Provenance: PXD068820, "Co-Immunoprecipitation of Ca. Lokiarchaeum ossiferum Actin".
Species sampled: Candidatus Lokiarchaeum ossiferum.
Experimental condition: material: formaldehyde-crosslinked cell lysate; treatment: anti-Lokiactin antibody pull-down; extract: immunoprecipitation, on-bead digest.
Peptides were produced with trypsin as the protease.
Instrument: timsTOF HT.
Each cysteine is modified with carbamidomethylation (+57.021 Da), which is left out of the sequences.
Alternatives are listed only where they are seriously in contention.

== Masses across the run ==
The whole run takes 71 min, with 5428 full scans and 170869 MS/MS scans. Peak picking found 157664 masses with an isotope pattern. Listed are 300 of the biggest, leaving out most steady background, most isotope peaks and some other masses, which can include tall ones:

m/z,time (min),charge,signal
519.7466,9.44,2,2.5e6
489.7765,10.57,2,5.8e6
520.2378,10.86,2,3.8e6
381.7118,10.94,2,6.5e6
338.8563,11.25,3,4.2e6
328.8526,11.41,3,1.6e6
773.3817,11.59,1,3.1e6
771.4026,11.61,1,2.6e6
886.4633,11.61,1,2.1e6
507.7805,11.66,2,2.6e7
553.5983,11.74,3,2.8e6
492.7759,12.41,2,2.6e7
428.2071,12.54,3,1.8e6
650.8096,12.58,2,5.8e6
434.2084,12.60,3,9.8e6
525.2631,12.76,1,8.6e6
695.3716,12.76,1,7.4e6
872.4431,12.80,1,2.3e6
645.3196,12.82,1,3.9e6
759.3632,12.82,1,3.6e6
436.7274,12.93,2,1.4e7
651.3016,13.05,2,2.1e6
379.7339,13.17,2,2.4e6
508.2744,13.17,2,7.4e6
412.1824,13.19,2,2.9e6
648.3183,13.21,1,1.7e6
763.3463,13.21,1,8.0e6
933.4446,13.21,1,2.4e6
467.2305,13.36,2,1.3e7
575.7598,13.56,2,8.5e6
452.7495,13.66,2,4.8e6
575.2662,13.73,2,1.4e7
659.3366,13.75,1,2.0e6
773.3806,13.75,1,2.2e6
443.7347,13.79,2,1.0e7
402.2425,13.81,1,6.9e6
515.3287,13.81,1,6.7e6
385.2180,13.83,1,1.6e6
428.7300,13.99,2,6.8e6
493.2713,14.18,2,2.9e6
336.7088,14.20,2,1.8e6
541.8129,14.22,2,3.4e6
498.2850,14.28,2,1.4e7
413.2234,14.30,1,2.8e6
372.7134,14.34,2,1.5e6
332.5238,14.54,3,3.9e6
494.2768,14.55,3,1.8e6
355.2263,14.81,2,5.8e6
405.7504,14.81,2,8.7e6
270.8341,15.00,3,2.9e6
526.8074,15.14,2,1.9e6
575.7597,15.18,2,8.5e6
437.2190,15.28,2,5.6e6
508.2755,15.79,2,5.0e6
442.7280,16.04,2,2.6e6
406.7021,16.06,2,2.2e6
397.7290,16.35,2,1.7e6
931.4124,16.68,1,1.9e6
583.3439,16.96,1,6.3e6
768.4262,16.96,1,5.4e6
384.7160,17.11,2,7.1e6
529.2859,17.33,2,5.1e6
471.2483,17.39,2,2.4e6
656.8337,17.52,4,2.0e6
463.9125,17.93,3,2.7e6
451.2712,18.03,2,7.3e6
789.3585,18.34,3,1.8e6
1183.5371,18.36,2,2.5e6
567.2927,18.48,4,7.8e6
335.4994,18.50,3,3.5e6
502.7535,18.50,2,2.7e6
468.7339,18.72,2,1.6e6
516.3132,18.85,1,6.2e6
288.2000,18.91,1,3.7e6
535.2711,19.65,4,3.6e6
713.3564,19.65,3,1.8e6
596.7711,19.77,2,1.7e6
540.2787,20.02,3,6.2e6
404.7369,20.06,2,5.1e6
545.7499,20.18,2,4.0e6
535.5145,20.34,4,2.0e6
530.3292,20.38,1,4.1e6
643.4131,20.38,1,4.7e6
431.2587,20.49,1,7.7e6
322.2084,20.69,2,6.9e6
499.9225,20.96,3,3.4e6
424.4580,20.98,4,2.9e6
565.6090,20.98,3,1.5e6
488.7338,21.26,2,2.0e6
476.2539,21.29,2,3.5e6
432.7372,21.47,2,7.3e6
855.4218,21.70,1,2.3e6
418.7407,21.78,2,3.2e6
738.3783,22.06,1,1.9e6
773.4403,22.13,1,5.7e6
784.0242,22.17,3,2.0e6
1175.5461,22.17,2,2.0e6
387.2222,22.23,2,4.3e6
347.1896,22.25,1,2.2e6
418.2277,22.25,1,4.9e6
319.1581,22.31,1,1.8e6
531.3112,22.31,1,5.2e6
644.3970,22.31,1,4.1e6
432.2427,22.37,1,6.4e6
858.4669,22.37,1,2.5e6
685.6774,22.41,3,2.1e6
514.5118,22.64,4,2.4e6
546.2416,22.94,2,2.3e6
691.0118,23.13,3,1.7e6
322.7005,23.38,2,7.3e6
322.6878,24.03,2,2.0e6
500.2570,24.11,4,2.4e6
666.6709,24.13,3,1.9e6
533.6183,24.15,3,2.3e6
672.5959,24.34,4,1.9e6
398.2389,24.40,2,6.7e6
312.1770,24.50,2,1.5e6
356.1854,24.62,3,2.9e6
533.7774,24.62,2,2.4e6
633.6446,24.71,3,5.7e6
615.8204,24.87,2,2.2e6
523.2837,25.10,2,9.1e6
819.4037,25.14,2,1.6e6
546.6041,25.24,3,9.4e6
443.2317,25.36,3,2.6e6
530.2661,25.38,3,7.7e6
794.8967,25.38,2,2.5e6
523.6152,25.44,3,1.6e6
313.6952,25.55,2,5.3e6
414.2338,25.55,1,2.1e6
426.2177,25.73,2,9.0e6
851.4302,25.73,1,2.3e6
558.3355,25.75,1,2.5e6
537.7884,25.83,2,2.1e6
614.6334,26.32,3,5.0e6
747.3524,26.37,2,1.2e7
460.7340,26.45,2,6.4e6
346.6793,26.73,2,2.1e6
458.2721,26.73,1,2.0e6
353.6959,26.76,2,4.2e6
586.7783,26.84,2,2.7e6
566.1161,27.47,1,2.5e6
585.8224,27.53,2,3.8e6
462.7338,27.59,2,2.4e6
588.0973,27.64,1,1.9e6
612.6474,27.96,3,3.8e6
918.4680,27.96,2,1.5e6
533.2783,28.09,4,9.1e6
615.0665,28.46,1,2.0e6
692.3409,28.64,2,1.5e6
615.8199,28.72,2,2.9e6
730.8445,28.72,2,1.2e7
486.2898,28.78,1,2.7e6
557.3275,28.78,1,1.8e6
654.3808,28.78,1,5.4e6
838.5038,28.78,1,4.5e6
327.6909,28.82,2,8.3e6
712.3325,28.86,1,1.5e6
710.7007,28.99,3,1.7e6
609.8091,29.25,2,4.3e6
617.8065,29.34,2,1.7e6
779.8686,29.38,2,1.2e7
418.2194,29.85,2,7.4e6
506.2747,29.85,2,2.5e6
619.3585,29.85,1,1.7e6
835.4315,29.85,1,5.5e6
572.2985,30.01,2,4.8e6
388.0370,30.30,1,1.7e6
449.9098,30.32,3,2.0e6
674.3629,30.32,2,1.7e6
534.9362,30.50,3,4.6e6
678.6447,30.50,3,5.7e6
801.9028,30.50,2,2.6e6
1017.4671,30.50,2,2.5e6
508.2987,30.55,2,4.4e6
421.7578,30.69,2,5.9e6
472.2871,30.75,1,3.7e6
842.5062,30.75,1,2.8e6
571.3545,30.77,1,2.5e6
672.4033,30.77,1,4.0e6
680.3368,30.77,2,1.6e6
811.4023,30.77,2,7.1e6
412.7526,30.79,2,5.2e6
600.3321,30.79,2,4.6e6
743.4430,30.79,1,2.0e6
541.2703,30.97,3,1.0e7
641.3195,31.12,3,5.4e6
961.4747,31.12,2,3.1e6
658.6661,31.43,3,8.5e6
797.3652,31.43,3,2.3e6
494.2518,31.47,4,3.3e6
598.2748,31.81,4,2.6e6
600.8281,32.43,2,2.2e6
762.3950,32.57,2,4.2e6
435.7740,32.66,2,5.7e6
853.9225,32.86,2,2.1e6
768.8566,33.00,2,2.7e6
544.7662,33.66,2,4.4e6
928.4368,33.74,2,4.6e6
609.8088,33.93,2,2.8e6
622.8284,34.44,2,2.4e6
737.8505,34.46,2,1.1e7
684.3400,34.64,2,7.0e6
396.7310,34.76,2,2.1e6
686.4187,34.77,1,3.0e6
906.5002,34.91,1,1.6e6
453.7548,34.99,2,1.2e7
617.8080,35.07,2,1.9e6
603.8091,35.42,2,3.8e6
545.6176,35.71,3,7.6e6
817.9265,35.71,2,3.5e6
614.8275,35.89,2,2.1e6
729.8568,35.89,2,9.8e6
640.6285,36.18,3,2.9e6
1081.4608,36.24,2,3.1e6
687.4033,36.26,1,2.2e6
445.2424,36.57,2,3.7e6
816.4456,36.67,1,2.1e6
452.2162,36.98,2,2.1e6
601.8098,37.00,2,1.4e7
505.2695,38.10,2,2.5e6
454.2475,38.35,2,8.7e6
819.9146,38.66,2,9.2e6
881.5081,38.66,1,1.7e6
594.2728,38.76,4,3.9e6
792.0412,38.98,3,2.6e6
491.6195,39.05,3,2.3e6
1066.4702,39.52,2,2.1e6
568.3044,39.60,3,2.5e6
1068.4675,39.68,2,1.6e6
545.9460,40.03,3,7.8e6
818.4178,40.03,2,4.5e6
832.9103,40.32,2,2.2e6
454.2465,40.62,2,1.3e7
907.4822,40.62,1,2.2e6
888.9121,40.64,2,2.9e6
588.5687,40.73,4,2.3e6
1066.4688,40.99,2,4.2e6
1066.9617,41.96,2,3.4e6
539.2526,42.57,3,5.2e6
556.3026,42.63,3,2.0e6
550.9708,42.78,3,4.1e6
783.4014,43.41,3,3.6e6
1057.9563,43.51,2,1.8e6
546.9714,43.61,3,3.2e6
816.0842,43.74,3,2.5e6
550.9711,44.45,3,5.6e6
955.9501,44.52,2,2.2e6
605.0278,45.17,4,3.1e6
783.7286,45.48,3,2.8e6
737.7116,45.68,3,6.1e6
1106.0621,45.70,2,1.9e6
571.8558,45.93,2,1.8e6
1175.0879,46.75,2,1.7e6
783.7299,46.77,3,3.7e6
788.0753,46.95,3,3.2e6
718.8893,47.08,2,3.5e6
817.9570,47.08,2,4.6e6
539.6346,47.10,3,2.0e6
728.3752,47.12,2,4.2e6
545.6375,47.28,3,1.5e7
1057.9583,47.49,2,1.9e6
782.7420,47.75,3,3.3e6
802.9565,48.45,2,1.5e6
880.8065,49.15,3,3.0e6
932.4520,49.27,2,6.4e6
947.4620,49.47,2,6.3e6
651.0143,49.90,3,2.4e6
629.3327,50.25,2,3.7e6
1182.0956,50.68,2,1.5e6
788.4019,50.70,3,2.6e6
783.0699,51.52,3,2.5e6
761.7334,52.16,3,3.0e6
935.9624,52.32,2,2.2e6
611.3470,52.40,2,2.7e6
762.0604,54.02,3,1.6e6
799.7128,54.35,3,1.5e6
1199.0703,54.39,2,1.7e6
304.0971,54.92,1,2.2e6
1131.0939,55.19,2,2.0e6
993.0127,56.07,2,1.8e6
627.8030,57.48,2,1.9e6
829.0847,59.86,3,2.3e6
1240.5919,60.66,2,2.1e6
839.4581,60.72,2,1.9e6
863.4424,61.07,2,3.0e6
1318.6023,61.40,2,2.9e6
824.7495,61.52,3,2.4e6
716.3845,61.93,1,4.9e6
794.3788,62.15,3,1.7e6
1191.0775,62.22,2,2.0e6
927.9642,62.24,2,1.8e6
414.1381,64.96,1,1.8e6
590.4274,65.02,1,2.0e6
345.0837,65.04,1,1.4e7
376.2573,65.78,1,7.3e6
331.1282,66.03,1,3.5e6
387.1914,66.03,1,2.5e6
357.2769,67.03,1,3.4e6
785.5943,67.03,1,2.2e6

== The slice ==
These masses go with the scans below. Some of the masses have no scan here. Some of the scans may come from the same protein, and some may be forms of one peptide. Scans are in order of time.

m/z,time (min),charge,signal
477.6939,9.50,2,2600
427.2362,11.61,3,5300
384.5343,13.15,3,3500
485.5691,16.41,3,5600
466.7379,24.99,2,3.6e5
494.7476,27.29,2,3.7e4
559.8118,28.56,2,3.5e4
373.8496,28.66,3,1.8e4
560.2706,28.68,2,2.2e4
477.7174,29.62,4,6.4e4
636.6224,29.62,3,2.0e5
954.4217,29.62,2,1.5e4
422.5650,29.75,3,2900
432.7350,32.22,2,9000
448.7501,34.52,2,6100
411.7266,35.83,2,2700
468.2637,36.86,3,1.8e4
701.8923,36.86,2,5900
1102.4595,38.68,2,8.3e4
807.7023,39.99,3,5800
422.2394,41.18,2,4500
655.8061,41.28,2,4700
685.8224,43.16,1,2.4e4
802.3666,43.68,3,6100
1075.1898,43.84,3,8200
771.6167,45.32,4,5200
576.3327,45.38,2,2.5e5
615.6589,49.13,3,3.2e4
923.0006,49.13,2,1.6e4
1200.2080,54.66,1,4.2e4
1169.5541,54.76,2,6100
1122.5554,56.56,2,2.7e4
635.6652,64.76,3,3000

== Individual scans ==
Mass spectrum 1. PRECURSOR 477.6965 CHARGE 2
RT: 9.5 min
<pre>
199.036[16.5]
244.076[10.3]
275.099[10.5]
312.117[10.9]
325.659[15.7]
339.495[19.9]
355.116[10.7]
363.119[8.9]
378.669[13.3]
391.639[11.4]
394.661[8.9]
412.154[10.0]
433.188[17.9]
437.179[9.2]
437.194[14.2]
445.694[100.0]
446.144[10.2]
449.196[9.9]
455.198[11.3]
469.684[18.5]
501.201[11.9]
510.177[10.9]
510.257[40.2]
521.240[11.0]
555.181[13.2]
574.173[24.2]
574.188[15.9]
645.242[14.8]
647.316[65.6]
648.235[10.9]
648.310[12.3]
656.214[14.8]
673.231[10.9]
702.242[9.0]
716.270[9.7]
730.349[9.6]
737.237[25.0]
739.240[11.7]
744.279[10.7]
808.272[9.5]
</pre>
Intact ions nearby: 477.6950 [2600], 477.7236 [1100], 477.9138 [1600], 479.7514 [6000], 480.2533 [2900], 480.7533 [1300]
Identified fragments:
* 510.257 = y4
* 647.316 = y5
* 574.173 = b4
* 737.237 = b5
* 808.272 = b6
* 730.349 = y6-CH4SO
* 244.076 = b2-CH4SO
* 510.177 = b4-CH4SO
* 744.279 = b6-CH4SO
* 445.694 = prec-CH4SO++
Match: CM(ox)HEYAK
Confidence: 99%
Other contenders: nothing close
Source protein: Glutamate dehydrogenase (NEF87_004432, A0ABY6HZ48)

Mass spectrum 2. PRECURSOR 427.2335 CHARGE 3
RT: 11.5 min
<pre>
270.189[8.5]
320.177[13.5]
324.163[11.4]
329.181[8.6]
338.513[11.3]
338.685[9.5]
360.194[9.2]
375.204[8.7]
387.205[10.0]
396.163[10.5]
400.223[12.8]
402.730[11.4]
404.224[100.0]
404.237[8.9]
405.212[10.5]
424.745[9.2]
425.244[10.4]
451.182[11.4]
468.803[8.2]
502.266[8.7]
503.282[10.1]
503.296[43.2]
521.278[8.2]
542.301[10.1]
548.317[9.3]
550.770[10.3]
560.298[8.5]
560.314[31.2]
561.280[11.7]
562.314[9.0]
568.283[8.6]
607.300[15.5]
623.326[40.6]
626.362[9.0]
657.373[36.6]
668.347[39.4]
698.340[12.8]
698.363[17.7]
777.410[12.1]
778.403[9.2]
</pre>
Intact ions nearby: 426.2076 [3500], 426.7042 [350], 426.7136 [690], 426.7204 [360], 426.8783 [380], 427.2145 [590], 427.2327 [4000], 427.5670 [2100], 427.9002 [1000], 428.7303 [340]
Identified fragments:
* 404.224 = y4
* 503.296 = y5
* 560.314 = y6
* 657.373 = y7
* 329.181 = y7++
* 623.326 = b6
* 777.410 = b8
* 387.205 = y4-NH3
* 542.301 = y6-H2O
* 320.177 = y7-H2O++
* 396.163 = internal-SHGN
Match: KVSHGNPGVGATR
Confidence: 90%
Other contenders: nothing close
Source protein: Small ribosomal subunit protein uS19 (rps19p, A0ABY6HXI8)

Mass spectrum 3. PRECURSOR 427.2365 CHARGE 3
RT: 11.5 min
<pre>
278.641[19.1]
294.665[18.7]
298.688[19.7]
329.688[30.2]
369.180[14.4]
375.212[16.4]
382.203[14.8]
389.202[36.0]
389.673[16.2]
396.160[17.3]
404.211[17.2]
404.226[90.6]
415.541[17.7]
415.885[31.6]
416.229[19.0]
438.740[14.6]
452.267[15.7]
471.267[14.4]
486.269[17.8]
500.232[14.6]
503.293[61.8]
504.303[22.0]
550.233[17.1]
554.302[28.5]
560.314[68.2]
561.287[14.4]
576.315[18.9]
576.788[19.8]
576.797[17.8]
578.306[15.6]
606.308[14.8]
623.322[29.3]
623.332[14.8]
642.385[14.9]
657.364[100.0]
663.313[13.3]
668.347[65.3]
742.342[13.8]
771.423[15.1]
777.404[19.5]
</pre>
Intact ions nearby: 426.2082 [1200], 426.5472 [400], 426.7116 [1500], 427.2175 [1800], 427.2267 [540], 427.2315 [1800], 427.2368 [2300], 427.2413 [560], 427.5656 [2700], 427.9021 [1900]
Same precursor as scan 2 and at about the same time. Shared peaks include scan 2's b6, b8, y4, y5, y6 and y7.
Identified fragments:
* 404.226 = y4
* 503.293 = y5
* 560.314 = y6
* 657.364 = y7
* 771.423 = y8
* 452.267 = b4
* 623.322 = b6
* 777.404 = b8
* 389.202 = b8++
* 438.740 = b9++
* 486.269 = y5-NH3
* 606.308 = b6-NH3
* 396.160 = internal-SHGN
Match: KVSHGNPGVGATR
Confidence: 99%
Other contenders: nothing close
Source protein: Small ribosomal subunit protein uS19 (rps19p, A0ABY6HXI8)

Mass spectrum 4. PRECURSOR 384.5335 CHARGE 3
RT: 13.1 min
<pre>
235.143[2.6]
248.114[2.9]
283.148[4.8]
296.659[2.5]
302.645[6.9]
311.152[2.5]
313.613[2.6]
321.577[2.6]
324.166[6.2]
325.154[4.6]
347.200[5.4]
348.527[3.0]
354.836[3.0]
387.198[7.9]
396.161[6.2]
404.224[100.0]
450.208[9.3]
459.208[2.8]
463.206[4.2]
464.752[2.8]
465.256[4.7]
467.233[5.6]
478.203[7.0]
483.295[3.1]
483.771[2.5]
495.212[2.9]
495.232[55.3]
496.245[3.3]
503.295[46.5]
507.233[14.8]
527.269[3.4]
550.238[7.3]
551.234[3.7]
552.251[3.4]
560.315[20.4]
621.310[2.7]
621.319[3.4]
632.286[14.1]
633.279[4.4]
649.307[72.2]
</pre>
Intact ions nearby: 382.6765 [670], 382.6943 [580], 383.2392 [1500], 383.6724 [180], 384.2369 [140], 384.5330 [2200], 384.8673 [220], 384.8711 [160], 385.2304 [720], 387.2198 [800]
Against scan 2, this peptide measures about 128.10 Da lighter. Shared peaks include scan 2's y4, y5 and y6. Moved by the same mass: scan 2's b6 to 495.232 (b5 here), b8 to 649.307 (b7 here).
Identified fragments:
* 347.200 = y3
* 404.224 = y4
* 503.295 = y5
* 560.315 = y6
* 324.166 = b3
* 495.232 = b5
* 248.114 = b5++
* 649.307 = b7
* 325.154 = b7++
* 387.198 = y4-NH3
* 478.203 = b5-NH3
* 632.286 = b7-NH3
* 467.233 = a5
* 621.310 = a7
* 396.161 = internal-SHGN
Match: VSHGNPGVGATR
Confidence: 99%
Other contenders: nothing close
Source protein: Small ribosomal subunit protein uS19 (rps19p, A0ABY6HXI8)

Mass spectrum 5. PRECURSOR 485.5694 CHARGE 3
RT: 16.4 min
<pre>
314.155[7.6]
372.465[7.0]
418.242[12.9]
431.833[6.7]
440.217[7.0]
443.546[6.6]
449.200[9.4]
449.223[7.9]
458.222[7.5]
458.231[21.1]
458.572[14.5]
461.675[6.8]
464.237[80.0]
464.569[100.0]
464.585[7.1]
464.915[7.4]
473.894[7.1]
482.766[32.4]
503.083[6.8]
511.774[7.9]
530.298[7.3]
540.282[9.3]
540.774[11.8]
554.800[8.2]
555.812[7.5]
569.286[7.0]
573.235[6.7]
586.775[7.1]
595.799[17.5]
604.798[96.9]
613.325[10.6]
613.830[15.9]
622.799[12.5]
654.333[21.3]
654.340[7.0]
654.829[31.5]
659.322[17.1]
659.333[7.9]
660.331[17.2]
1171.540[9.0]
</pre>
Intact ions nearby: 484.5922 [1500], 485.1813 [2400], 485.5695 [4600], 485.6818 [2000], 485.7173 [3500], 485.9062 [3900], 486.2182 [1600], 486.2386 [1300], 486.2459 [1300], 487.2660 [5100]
Identified fragments:
* 418.242 = y7++
* 482.766 = y8++
* 540.282 = y9++
* 604.798 = y10++
* 654.333 = y11++
* 595.799 = y10-H2O++
* 464.237 = prec-CH4SO+++
* 464.569 = prec-CH4SO+++ isotope
* 654.829 = y11++ isotope
Match: M(ox)VEDEREGAFKK
Confidence: 90%
Other contenders: nothing close
Source protein: Metallo-beta-lactamase domain-containing protein (NEF87_001675, A0ABY6HPD5)

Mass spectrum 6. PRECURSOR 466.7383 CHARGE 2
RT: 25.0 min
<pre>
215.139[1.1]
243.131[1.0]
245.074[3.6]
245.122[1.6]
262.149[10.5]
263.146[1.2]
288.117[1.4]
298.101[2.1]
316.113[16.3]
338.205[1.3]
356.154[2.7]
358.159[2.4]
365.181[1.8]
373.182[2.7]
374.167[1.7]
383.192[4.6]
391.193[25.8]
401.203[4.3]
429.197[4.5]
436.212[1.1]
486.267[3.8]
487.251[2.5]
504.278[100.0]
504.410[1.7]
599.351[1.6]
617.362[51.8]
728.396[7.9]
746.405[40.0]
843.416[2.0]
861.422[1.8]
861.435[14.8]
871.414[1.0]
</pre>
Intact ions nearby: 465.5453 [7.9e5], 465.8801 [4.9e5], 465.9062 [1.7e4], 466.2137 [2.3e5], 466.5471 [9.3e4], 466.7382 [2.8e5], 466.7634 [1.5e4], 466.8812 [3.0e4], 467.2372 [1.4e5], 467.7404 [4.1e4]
Identified fragments:
* 262.149 = y2
* 391.193 = y3
* 504.278 = y4
* 617.362 = y5
* 746.405 = y6
* 861.435 = y7
* 316.113 = b3
* 429.197 = b4
* 245.122 = y2-NH3
* 373.182 = y3-H2O
* 374.167 = y3-NH3
* 486.267 = y4-H2O
* 487.251 = y4-NH3
* 599.351 = y5-H2O
* 728.396 = y6-H2O
* 843.416 = y7-H2O
* 298.101 = b3-H2O
* 288.117 = a3
* 401.203 = a4
* 245.074 = internal-DE
* 358.159 = internal-DEI
Match: ADEILESR
Confidence: 99%
Other contenders: nothing close
Source protein: Glutamate dehydrogenase (NEF87_004432, A0ABY6HZ48)

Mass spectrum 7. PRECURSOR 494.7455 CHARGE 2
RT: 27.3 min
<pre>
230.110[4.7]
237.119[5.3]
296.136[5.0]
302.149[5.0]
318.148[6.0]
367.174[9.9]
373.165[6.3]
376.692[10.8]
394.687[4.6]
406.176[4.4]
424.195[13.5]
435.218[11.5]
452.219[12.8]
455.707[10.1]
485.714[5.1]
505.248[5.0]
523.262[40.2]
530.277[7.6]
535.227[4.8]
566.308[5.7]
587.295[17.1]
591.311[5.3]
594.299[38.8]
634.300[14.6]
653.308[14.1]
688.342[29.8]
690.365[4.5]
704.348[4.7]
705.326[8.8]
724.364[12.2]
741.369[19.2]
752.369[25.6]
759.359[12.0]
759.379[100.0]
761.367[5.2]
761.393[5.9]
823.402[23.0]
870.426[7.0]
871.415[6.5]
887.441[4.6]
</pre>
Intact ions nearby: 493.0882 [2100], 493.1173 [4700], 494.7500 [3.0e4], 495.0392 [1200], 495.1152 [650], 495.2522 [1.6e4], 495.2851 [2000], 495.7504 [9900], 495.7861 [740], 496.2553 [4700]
Identified fragments:
* 237.119 = y2
* 530.277 = y5
* 587.295 = y6
* 688.342 = y7
* 759.379 = y8
* 887.441 = y9
* 230.110 = b2
* 653.308 = b7
* 752.369 = b8
* 376.692 = b8++
* 823.402 = b9
* 741.369 = y8-H2O
* 870.426 = y9-NH3
* 435.218 = y9-H2O++
* 318.148 = b7-H2O++
* 296.136 = internal-TGH
* 367.174 = internal-ATGH
Match: TQATGHGVAF
Confidence: 99%
Other contenders: nothing close
Source protein: Glutamate dehydrogenase (NEF87_004432, A0ABY6HZ48)

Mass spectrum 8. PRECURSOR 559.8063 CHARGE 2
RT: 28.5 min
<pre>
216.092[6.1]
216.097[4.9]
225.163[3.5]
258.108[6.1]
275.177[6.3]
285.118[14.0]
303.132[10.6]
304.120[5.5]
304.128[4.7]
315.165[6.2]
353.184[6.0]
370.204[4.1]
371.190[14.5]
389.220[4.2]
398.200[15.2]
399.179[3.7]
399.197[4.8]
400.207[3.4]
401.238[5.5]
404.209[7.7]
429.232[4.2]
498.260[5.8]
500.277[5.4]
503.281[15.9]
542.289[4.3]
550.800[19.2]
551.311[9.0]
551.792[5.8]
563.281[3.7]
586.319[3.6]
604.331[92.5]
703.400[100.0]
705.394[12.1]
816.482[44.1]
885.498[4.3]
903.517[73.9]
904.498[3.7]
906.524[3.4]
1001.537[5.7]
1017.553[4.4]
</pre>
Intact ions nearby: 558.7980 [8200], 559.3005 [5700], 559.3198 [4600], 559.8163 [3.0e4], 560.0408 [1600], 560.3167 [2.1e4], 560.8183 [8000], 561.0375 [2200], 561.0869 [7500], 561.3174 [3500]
Identified fragments:
* 275.177 = y3
* 404.209 = y4
* 503.281 = y5
* 604.331 = y6
* 703.400 = y7
* 816.482 = y8
* 903.517 = y9
* 1017.553 = y10
* 216.097 = b2
* 303.132 = b3
* 586.319 = y6-H2O
* 885.498 = y9-H2O
* 500.277 = y10-H2O++
* 285.118 = b3-H2O
* 398.200 = b4-H2O
* 498.260 = b5-NH3
* 550.800 = prec-H2O++
* 258.108 = internal-EAG
* 315.165 = internal-NSL
* 401.238 = internal-SLVT
* 429.232 = internal-VTVE
Match: TNSLVTVEAGK
Confidence: 99%
Other contenders: nothing close
Source protein: GTPase (NEF87_004676, A0ABY6I0P9)

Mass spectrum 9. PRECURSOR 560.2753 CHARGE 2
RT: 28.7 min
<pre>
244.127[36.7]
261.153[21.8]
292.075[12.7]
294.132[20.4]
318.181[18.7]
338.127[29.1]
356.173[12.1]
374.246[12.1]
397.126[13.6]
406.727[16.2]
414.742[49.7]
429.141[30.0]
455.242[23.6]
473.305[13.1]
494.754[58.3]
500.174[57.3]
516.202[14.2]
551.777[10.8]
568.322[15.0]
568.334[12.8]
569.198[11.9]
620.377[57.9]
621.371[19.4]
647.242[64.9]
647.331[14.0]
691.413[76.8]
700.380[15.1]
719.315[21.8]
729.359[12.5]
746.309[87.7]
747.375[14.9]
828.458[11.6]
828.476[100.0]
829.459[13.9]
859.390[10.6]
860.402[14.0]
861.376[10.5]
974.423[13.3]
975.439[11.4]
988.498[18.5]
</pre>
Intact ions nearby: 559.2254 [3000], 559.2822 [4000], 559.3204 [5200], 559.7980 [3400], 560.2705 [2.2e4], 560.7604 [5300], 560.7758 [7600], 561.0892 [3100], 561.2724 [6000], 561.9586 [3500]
Identified fragments:
* 261.153 = y2
* 374.246 = y3
* 473.305 = y4
* 620.377 = y5
* 691.413 = y6
* 828.476 = y7
* 414.742 = y7++
* 988.498 = y8
* 494.754 = y8++
* 292.075 = b2
* 429.141 = b3
* 500.174 = b4
* 647.242 = b5
* 746.309 = b6
* 859.390 = b7
* 244.127 = y2-NH3
* 318.181 = internal-AFV
* 356.173 = internal-HAF
* 455.242 = internal-HAFV
* 516.202 = internal-CHAF
Match: MCHAFVLNK
Confidence: 99%
Other contenders: nothing close
Source protein: GTPase (NEF87_004676, A0ABY6I0P9)

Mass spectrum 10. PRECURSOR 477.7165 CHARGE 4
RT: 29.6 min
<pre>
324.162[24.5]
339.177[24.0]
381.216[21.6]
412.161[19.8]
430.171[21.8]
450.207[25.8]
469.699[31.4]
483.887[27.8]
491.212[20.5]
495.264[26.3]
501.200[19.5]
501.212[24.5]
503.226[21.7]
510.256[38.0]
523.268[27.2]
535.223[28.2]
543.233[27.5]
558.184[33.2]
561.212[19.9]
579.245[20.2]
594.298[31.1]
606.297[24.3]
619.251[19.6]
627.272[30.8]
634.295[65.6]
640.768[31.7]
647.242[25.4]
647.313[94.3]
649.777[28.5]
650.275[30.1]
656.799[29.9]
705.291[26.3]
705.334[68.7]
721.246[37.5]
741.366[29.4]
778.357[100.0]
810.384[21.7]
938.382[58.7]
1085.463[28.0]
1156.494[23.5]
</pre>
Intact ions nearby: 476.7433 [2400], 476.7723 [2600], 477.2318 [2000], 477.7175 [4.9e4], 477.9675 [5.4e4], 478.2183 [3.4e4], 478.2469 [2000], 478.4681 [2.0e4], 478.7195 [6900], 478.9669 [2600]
Identified fragments:
* 381.216 = y3
* 510.256 = y4
* 647.313 = y5
* 324.162 = y5++
* 778.357 = y6
* 938.382 = y7
* 469.699 = y7++
* 1085.463 = y8
* 543.233 = y8++
* 1156.494 = y9
* 656.799 = y11++
* 483.887 = y12+++
* 579.245 = b6-NH3
* 412.161 = internal-HEY-H2O
* 430.171 = internal-HEY
* 501.212 = internal-HEYA
* 558.184 = internal-CMHE
* 561.212 = internal-MHEY
Match: TQATGHGVAFCMHEYAK
Confidence: 99%
Other contenders: nothing close
Source protein: Glutamate dehydrogenase (NEF87_004432, A0ABY6HZ48)

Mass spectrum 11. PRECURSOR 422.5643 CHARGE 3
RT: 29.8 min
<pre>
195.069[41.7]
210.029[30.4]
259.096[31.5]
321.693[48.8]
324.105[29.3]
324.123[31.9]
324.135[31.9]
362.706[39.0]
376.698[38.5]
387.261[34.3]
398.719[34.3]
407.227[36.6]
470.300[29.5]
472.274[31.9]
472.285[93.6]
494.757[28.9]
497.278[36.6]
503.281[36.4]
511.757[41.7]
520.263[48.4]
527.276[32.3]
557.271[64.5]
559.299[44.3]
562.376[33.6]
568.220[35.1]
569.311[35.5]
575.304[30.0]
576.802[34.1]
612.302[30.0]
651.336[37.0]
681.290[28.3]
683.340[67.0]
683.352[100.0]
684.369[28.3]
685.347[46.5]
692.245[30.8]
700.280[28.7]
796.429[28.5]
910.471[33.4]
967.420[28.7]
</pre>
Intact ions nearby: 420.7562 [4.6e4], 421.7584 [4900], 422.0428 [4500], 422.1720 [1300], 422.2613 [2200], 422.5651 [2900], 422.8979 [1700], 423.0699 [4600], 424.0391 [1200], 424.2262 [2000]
Identified fragments:
* 497.278 = y4
* 612.302 = y5
* 683.352 = y6
* 796.429 = y7
* 398.719 = y7++
* 910.471 = y8
* 520.263 = y9++
* 576.802 = y10++
* 503.281 = b9++
* 511.757 = y9-NH3++
* 494.757 = b9-NH3++
Match: LIENIADHVNK
Confidence: 99%
Other contenders: nothing close
Source protein: DNA topoisomerase (ATP-hydrolyzing) (NEF87_004585, A0ABY6HXQ4)

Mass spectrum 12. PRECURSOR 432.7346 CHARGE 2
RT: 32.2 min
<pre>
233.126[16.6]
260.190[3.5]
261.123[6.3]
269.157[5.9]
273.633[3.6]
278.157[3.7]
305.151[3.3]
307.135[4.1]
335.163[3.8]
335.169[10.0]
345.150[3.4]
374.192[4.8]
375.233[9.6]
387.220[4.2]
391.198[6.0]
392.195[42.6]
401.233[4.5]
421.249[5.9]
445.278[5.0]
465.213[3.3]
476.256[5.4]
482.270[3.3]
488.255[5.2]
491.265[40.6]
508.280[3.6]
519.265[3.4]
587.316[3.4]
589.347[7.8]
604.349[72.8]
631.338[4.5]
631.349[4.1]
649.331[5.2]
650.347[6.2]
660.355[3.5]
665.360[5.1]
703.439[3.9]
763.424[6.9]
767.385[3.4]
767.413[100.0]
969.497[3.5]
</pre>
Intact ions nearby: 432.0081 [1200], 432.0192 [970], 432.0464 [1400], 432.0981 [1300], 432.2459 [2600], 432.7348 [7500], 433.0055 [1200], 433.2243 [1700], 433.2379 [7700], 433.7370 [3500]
Identified fragments:
* 278.157 = y2
* 335.169 = y3
* 392.195 = y4
* 491.265 = y5
* 604.349 = y6
* 767.413 = y7
* 261.123 = b2
* 587.316 = b6
* 233.126 = a2
Match: PYLVGGMK
Confidence: 99%
Other contenders: nothing close
Source protein: GTPase (NEF87_004676, A0ABY6I0P9)

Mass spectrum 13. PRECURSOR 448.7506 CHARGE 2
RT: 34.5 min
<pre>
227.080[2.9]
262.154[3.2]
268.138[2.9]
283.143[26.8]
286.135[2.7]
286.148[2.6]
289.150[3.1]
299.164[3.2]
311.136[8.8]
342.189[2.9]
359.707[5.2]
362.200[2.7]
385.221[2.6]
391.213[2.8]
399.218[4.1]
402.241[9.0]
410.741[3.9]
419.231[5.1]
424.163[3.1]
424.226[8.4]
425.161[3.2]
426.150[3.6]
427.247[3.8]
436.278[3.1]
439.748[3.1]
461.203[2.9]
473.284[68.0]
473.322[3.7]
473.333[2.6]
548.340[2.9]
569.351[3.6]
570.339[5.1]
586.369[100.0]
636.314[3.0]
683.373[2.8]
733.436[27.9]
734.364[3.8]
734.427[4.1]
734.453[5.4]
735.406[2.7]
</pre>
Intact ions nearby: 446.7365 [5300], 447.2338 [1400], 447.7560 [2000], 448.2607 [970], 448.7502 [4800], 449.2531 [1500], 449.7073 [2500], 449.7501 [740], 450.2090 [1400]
Identified fragments:
* 402.241 = y3
* 473.284 = y4
* 586.369 = y5
* 733.436 = y6
* 311.136 = b2
* 424.226 = b3
* 286.148 = y2-NH3
* 385.221 = y3-NH3
* 569.351 = y5-NH3
* 283.143 = a2
* 439.748 = prec-H2O++
Match: YFIAVQR
Confidence: 95%
Other contenders: nothing close
Source protein: Glutamate dehydrogenase (NEF87_004432, A0ABY6HZ48)

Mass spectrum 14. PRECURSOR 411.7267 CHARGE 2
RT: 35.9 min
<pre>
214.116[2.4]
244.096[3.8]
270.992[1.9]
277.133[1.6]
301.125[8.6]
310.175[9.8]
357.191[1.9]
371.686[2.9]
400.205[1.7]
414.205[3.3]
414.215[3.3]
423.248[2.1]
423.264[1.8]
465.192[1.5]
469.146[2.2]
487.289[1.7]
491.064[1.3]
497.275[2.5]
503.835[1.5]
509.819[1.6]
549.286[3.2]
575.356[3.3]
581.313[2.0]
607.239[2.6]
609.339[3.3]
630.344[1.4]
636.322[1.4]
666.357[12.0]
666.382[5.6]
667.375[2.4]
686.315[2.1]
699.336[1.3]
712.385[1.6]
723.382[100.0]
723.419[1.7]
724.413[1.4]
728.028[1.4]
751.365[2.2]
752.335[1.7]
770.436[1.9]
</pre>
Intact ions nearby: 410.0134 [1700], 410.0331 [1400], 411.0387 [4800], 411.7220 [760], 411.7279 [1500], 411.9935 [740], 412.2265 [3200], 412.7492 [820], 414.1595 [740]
Identified fragments:
* 310.175 = y2
* 423.264 = y3
* 609.339 = y4
* 666.357 = y5
* 723.382 = y6
* 214.116 = b3
* 400.205 = b4
* 357.191 = internal-GWL
* 414.215 = internal-GGWL
Match: VGGWLYK
Confidence: 99%
Other contenders: nothing close
Source protein: glycogen phosphorylase (NEF87_001504, A0ABY6HNY2)

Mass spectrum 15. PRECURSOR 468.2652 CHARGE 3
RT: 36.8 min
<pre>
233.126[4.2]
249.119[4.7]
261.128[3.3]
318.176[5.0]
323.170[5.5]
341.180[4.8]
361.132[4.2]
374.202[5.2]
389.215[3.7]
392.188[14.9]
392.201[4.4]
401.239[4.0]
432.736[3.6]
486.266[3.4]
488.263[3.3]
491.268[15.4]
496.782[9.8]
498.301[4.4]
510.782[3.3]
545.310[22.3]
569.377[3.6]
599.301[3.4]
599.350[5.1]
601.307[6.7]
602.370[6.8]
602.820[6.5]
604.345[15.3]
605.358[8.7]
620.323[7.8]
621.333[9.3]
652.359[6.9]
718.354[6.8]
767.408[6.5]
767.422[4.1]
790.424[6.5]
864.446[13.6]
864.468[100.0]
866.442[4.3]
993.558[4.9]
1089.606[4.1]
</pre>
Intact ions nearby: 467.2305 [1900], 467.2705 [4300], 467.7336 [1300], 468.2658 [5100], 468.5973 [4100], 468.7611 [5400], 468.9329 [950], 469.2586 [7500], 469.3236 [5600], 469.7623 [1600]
Compared with scan 12, the neutral mass is about 538.32 Da heavier. Shared peaks include that scan's y4, y5, y6 and y7.
Identified fragments:
* 392.201 = y4
* 491.268 = y5
* 604.345 = y6
* 767.408 = y7
* 864.468 = y8
* 432.736 = y8++
* 496.782 = y9++
* 1089.606 = y10
* 545.310 = y10++
* 602.820 = y11++
* 652.359 = y12++
* 261.128 = y2-NH3
* 488.263 = y9-NH3++
* 993.558 = b9-H2O
* 620.323 = b12-NH3++
* 341.180 = internal-DPK
* 389.215 = internal-KPY
Match: VVDPKPYLVGGMK
Confidence: 99%
Other contenders: nothing close
Source protein: GTPase (NEF87_004676, A0ABY6I0P9)

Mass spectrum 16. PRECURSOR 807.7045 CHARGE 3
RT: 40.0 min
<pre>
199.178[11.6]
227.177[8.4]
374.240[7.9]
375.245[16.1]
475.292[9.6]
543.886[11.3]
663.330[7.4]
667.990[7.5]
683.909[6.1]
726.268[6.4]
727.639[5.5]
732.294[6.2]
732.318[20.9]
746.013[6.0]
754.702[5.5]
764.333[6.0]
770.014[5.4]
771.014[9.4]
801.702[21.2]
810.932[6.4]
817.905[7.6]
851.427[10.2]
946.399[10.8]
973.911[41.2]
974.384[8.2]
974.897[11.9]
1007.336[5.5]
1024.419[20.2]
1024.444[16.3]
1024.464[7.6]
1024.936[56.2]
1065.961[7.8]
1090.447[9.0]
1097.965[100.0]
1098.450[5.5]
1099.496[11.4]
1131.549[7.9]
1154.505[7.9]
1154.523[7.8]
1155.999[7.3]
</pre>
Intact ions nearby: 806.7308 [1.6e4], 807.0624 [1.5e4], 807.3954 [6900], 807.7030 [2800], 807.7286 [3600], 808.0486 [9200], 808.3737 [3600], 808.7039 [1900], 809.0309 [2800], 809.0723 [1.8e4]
Identified fragments:
* 973.911 = y18++
* 1024.419 = y19++
* 1097.965 = y20++
* 732.318 = y20+++
* 1154.505 = y21++
* 227.177 = b2
* 374.240 = b3
* 475.292 = b4
* 663.330 = b12++
* 1065.961 = y20-CH4SO++
* 199.178 = a2
* 801.702 = prec-H2O+++
Match: ILFTGDNLNAEHADNSGCM(ox)LGR
Confidence: 60%
Other contenders: nothing close
Source protein: Metallo-beta-lactamase domain-containing protein (NEF87_001675, A0ABY6HPD5), if the peptide is right

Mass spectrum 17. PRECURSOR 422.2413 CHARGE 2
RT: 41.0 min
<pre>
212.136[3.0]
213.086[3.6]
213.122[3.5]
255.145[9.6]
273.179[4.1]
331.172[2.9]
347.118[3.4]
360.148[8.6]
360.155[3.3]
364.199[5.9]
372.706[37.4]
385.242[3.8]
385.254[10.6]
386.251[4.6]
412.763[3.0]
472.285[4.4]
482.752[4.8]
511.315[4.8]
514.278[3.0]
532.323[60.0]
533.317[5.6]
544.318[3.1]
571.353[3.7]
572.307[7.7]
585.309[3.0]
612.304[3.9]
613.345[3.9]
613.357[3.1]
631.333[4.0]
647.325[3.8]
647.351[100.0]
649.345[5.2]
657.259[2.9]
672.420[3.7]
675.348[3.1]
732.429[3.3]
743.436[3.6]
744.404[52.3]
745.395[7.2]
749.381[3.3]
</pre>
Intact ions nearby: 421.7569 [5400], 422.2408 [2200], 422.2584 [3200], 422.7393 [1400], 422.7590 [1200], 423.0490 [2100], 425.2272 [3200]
Identified fragments:
* 385.254 = y3
* 532.323 = y4
* 647.351 = y5
* 744.404 = y6
* 372.706 = y6++
* 572.307 = b5
* 255.145 = y2-NH3
* 213.086 = internal-PD
* 360.155 = internal-PDF
Match: VPDFLPR
Confidence: 99%
Other contenders: nothing close
Source protein: Metallo-beta-lactamase domain-containing protein (NEF87_001675, A0ABY6HPD5)

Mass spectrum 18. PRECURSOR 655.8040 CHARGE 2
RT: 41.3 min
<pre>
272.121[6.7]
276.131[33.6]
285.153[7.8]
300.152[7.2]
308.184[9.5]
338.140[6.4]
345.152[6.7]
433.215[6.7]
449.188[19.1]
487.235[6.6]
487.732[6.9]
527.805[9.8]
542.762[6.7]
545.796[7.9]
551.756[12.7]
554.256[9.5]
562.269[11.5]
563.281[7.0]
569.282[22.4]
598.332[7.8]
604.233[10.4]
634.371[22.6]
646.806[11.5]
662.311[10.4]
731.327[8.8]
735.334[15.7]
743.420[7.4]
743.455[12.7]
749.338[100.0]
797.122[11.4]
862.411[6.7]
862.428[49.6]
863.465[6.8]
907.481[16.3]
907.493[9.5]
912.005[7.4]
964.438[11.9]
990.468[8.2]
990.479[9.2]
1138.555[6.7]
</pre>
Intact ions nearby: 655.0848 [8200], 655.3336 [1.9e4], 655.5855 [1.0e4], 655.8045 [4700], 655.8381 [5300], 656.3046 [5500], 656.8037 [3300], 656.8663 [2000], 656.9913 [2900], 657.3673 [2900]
Identified fragments:
* 662.311 = y5
* 749.338 = y6
* 862.428 = y7
* 990.479 = y8
* 569.282 = y9++
* 449.188 = b3
* 562.269 = b4
* 731.327 = y6-H2O
* 487.235 = y8-NH3++
* 646.806 = prec-H2O++
* 487.732 = y8-NH3++ isotope
Match: (ac)-MFQISDDERK
Confidence: 99%
Other contenders: nothing close
Source protein: glycogen phosphorylase (NEF87_001504, A0ABY6HNY2)

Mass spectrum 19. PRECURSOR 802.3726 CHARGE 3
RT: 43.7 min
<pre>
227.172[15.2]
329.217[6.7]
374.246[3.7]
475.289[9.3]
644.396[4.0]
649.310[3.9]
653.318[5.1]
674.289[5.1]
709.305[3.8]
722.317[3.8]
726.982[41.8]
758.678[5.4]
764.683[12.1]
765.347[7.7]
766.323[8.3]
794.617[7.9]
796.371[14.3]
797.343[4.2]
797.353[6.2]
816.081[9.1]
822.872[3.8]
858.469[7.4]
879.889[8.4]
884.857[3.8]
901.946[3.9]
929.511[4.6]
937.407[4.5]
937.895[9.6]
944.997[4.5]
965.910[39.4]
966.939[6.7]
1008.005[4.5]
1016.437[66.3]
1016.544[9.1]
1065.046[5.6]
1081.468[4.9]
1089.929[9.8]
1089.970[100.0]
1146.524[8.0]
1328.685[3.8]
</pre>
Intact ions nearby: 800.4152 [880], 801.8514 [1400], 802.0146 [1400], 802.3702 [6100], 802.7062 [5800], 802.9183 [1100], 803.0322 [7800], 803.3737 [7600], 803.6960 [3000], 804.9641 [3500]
Identified fragments:
* 709.305 = y13++
* 766.323 = y14++
* 822.872 = y15++
* 879.889 = y16++
* 937.407 = y17++
* 965.910 = y18++
* 1016.437 = y19++
* 1089.970 = y20++
* 726.982 = y20+++
* 1146.524 = y21++
* 764.683 = y21+++
* 227.172 = b2
* 374.246 = b3
* 475.289 = b4
* 1081.468 = y20-NH3++
* 796.371 = prec-H2O+++
Match: ILFTGDNLNAEHADNSGCMLGR
Confidence: 90%
Other contenders: nothing close
Source protein: Metallo-beta-lactamase domain-containing protein (NEF87_001675, A0ABY6HPD5)

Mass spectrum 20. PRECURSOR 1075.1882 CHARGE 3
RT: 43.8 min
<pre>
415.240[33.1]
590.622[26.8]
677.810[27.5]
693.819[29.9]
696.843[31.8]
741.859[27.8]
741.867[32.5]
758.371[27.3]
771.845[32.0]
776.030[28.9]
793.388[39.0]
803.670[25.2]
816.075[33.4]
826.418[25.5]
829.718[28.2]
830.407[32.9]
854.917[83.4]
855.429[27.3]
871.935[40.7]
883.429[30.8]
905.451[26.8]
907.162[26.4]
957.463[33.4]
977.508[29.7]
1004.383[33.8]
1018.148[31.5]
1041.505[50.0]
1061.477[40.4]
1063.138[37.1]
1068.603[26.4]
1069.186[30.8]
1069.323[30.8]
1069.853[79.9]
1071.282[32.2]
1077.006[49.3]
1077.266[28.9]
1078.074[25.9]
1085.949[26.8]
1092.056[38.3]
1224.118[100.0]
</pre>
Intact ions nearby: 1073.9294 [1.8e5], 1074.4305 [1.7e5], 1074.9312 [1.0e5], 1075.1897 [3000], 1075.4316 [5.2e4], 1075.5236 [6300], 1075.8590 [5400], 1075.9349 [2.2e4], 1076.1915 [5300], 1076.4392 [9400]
Identified fragments:
* 1041.505 = y9
* 758.371 = y14++
* 871.935 = y16++
* 854.917 = b14++
* 883.429 = b15++
* 1069.186 = prec-H2O+++
Match: RHNMKPEECTVVVQGFGNVGQYTCLTAK
Confidence: 60%
Other contenders: nothing close
Source protein: Glutamate dehydrogenase (NEF87_004432, A0ABY6HZ48), if the peptide is right

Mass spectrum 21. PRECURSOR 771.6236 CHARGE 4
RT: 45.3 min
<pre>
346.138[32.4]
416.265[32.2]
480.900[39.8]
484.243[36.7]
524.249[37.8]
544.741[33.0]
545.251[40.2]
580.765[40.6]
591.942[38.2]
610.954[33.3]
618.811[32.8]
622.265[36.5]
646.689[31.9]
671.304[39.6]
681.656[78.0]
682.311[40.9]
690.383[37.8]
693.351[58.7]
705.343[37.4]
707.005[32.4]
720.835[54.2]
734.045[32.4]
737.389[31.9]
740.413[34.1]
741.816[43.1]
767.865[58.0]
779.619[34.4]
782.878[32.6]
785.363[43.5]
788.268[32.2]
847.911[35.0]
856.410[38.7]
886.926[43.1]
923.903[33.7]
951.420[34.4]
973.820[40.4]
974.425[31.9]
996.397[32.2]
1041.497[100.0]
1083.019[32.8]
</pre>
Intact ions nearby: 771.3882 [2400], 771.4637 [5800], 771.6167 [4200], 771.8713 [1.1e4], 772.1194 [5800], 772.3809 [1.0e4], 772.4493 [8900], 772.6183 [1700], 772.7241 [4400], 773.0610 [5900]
Identified fragments:
* 693.351 = y6
* 856.410 = y7
* 1041.497 = y9
* 671.304 = b11++
* 720.835 = b12++
* 480.900 = b12+++
* 681.656 = b18+++
* 618.811 = y11-H2O++
* 484.243 = internal-KPEE
Match: HNM(ox)KPEECTVVVQGFGNVGQYTCLTAK
Confidence: 30%
Other contenders: nothing close
Source protein: Glutamate dehydrogenase (NEF87_004432, A0ABY6HZ48), if the peptide is right

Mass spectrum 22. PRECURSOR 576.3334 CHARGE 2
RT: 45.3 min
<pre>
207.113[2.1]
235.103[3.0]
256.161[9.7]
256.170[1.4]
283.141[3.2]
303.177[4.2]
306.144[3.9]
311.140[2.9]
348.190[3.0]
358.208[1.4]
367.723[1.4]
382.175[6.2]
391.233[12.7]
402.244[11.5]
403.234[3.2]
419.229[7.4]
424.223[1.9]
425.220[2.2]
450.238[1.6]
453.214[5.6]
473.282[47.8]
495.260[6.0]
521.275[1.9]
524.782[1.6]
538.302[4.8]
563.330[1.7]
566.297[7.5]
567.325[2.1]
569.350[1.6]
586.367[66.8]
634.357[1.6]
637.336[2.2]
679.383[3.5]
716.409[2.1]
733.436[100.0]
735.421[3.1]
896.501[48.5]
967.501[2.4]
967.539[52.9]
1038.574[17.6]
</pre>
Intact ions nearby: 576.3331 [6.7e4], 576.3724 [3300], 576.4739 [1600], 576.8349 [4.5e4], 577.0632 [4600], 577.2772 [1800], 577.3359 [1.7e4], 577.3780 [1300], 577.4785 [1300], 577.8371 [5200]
Against scan 13, this peptide measures about 255.17 Da heavier. Recurring here: that scan's y3, y4, y5 and y6. Shifted by that mass: scan 13's b2 to 566.297 (b5 here), b3 to 679.383 (b6 here).
Identified fragments:
* 303.177 = y2
* 402.244 = y3
* 473.282 = y4
* 586.367 = y5
* 733.436 = y6
* 896.501 = y7
* 967.539 = y8
* 1038.574 = y9
* 419.229 = b4
* 566.297 = b5
* 679.383 = b6
* 716.409 = y6-NH3
* 391.233 = a4
* 538.302 = a5
* 567.325 = prec-H2O++
* 306.144 = internal-AAY
* 311.140 = internal-YF
* 382.175 = internal-AYF
* 424.223 = internal-YFI
* 453.214 = internal-AAYF
* 495.260 = internal-AYFI
Match: LAAYFIAVQR
Confidence: 99%
Other contenders: nothing close
Source protein: Glutamate dehydrogenase (NEF87_004432, A0ABY6HZ48)

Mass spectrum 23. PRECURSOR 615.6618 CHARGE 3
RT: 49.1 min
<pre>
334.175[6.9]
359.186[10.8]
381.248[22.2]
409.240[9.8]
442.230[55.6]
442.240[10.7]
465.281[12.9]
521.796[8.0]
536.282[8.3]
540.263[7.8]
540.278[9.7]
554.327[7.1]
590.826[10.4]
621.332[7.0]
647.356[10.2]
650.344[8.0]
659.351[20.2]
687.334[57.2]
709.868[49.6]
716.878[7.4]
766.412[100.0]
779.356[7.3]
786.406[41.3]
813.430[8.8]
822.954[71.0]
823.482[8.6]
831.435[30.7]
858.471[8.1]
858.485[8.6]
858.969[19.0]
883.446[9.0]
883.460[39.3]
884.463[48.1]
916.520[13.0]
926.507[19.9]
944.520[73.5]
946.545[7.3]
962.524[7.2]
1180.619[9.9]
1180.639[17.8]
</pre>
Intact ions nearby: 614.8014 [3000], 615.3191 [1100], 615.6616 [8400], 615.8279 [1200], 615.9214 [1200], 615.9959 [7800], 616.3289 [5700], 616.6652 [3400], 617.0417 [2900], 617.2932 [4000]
Identified fragments:
* 540.263 = y4
* 687.334 = y5
* 786.406 = y6
* 883.460 = y7
* 442.230 = y7++
* 1180.619 = y10
* 590.826 = y10++
* 659.351 = y11++
* 709.868 = y12++
* 766.412 = y13++
* 822.954 = y14++
* 858.471 = y15++
* 962.524 = b9
* 359.186 = y3-H2O
* 650.344 = y11-H2O++
* 409.240 = b4-H2O
* 647.356 = b6-H2O
* 831.435 = b8-H2O
* 944.520 = b9-H2O
* 465.281 = internal-IITH
Match: EAIITHPSLPVFYETK
Confidence: 99%
Other contenders: nothing close
Source protein: Metallo-beta-lactamase domain-containing protein (NEF87_001675, A0ABY6HPD5)

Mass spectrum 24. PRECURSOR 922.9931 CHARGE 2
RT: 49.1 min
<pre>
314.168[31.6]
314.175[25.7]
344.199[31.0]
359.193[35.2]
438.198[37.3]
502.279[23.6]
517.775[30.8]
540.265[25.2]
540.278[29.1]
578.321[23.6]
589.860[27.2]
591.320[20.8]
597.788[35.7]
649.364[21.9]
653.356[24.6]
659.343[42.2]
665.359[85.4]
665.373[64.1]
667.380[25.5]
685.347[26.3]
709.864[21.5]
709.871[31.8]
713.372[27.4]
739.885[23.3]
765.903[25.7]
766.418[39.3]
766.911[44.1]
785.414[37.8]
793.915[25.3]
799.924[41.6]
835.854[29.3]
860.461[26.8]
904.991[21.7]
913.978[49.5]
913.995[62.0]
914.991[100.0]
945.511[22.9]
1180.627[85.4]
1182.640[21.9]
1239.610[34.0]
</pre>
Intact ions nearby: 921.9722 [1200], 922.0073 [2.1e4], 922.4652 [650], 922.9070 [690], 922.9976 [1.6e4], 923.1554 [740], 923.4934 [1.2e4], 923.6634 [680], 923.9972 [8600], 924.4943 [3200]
The same neutral mass as scan 23, in a different charge state and at about the same time. Shared peaks include scan 23's y4, y10, y11++, y12++ and y13++.
Identified fragments:
* 540.265 = y4
* 1180.627 = y10
* 659.343 = y11++
* 709.871 = y12++
* 766.418 = y13++
* 314.168 = b3
* 665.359 = b6
* 653.356 = b12++
* 359.193 = y3-H2O
* 913.995 = prec-H2O++
* 344.199 = internal-PVF
Match: EAIITHPSLPVFYETK
Confidence: 90%
Other contenders: nothing close
Source protein: Metallo-beta-lactamase domain-containing protein (NEF87_001675, A0ABY6HPD5)

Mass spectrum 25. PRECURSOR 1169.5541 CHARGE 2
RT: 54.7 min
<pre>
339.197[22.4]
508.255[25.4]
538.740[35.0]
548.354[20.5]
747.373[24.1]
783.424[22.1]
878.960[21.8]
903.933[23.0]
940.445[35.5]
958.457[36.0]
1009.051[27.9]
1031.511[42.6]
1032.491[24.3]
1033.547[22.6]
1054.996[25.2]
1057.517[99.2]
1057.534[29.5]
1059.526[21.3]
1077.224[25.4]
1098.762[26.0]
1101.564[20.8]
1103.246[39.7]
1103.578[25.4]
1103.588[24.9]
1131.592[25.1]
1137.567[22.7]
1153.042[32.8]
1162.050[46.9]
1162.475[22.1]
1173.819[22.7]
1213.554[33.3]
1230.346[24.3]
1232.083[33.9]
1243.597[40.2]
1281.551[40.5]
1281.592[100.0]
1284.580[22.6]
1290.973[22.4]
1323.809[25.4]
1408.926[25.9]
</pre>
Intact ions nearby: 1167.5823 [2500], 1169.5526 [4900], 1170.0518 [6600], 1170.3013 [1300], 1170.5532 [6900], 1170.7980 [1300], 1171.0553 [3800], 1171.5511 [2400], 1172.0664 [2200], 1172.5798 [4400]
Identified fragments: no assignments
Match: unknown

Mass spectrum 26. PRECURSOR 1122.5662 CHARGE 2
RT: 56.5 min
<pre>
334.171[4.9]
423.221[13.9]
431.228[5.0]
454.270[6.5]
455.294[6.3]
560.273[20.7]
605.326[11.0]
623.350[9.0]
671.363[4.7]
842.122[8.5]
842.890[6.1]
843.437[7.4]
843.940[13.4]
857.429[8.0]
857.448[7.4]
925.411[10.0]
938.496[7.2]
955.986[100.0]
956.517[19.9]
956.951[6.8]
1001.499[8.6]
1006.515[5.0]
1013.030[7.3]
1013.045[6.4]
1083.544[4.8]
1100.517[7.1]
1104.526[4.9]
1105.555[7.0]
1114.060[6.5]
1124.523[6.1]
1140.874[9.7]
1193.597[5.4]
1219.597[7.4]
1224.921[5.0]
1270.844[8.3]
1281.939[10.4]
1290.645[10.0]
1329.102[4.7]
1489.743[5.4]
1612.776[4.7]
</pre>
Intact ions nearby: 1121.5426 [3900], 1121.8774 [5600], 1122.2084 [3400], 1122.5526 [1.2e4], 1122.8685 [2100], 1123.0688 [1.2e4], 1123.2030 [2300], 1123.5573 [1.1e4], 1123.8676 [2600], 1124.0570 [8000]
Identified fragments:
* 1001.499 = y10
* 955.986 = y18++
* 334.171 = b3
* 431.228 = b4
* 560.273 = b5
* 857.448 = b8
* 956.517 = b9
* 938.496 = b9-H2O
* 1114.060 = prec-NH3++
* 423.221 = internal-PEPV
Match: GYLPEPVTVTWN(-nh3)SGTLTNGVR
Confidence: 20%
Other contenders: GYLPEPVTVTWNSGTLTN(-nh3)GVR 20%

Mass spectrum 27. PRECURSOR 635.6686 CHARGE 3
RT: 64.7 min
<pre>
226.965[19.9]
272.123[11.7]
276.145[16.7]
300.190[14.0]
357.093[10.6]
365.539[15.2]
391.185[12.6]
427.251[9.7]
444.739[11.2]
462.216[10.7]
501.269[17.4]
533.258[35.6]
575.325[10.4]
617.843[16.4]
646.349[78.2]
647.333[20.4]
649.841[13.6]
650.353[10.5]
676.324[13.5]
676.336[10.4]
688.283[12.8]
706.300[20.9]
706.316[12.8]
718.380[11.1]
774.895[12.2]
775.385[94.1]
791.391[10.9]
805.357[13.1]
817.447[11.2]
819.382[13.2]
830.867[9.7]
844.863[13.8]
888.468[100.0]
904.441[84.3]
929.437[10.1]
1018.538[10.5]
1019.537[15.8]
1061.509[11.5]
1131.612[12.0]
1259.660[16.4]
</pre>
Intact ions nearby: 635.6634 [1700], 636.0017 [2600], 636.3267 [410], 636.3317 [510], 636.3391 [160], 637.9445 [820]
Identified fragments:
* 775.385 = y7
* 904.441 = y8
* 575.325 = b5
* 501.269 = b4-NH3
* 272.123 = internal-AEA
Match: FKEIGNAKIEAEASIER
Confidence: 55%
Other contenders: nothing close
Source protein: Band 7 domain-containing protein (NEF87_002596, A0ABY6HSB4), if the peptide is right

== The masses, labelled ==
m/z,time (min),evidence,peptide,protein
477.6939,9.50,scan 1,CM(ox)HEYAK,Glutamate dehydrogenase (A0ABY6HZ48)
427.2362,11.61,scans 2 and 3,KVSHGNPGVGATR,rps19p
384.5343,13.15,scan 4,VSHGNPGVGATR,rps19p
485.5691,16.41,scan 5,M(ox)VEDEREGAFKK,Metallo-beta-lactamase domain-containing protein (A0ABY6HPD5)
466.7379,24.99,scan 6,ADEILESR,Glutamate dehydrogenase (A0ABY6HZ48)
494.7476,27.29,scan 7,TQATGHGVAF,Glutamate dehydrogenase (A0ABY6HZ48)
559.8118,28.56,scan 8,TNSLVTVEAGK,GTPase (A0ABY6I0P9)
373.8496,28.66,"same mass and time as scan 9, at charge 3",MCHAFVLNK,GTPase (A0ABY6I0P9)
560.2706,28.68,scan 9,MCHAFVLNK,GTPase (A0ABY6I0P9)
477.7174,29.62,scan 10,TQATGHGVAFCMHEYAK,Glutamate dehydrogenase (A0ABY6HZ48)
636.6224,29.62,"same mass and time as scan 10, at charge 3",TQATGHGVAFCMHEYAK,Glutamate dehydrogenase (A0ABY6HZ48)
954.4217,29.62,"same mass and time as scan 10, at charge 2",TQATGHGVAFCMHEYAK,Glutamate dehydrogenase (A0ABY6HZ48)
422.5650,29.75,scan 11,LIENIADHVNK,DNA topoisomerase (ATP-hydrolyzing) (A0ABY6HXQ4)
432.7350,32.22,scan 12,PYLVGGMK,GTPase (A0ABY6I0P9)
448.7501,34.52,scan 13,YFIAVQR,Glutamate dehydrogenase (A0ABY6HZ48)
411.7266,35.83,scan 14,VGGWLYK,glycogen phosphorylase (A0ABY6HNY2)
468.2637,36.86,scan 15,VVDPKPYLVGGMK,GTPase (A0ABY6I0P9)
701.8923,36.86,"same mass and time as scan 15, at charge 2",VVDPKPYLVGGMK,GTPase (A0ABY6I0P9)
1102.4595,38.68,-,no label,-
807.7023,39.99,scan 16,ILFTGDNLNAEHADNSGCM(ox)LGR (uncertain),"Metallo-beta-lactamase domain-containing protein (A0ABY6HPD5), if the peptide is right"
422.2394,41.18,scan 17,VPDFLPR,Metallo-beta-lactamase domain-containing protein (A0ABY6HPD5)
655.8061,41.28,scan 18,(ac)-MFQISDDERK,glycogen phosphorylase (A0ABY6HNY2)
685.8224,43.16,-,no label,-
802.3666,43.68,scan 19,ILFTGDNLNAEHADNSGCMLGR,Metallo-beta-lactamase domain-containing protein (A0ABY6HPD5)
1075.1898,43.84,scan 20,RHNMKPEECTVVVQGFGNVGQYTCLTAK (uncertain),"Glutamate dehydrogenase (A0ABY6HZ48), if the peptide is right"
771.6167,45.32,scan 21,HNM(ox)KPEECTVVVQGFGNVGQYTCLTAK (only a guess),"Glutamate dehydrogenase (A0ABY6HZ48), if the peptide is right"
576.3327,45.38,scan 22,LAAYFIAVQR,Glutamate dehydrogenase (A0ABY6HZ48)
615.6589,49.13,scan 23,EAIITHPSLPVFYETK,Metallo-beta-lactamase domain-containing protein (A0ABY6HPD5)
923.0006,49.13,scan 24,EAIITHPSLPVFYETK,Metallo-beta-lactamase domain-containing protein (A0ABY6HPD5)
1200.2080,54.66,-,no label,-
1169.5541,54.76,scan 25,no label,-
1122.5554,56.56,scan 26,GYLPEPVTVTWN(-nh3)SGTLTNGVR (only a guess),-
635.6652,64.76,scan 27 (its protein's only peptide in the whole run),FKEIGNAKIEAEASIER (uncertain),"Band 7 domain-containing protein (A0ABY6HSB4), if the peptide is right (rests on one peptide)"

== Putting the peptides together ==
- Scans 1, 6, 7, 10, 13 and 22: 6 peptides of Glutamate dehydrogenase (NEF87_004432, A0ABY6HZ48). These scans cover residues 187-203, 326-333 and 397-406 of its 418 residues. Scans 20 and 21 may belong here too.
- Scans 2, 3 and 4: 2 peptides of Small ribosomal subunit protein uS19 (rps19p, A0ABY6HXI8). These scans cover residues 117-129 of its 137 residues.
- Scans 5, 17, 19, 23 and 24: 4 peptides of Metallo-beta-lactamase domain-containing protein (NEF87_001675, A0ABY6HPD5). These scans cover residues 100-111, 196-217 and 274-296 of its 312 residues. Scan 16 may belong here too.
- Scans 8, 9, 12 and 15: 4 peptides of GTPase (NEF87_004676, A0ABY6I0P9). These scans cover residues 268-276, 304-314 and 353-365 of its 450 residues.
- Scans 14 and 18: 2 peptides of glycogen phosphorylase (NEF87_001504, A0ABY6HNY2). These scans cover residues 1-10 and 101-107 of its 569 residues.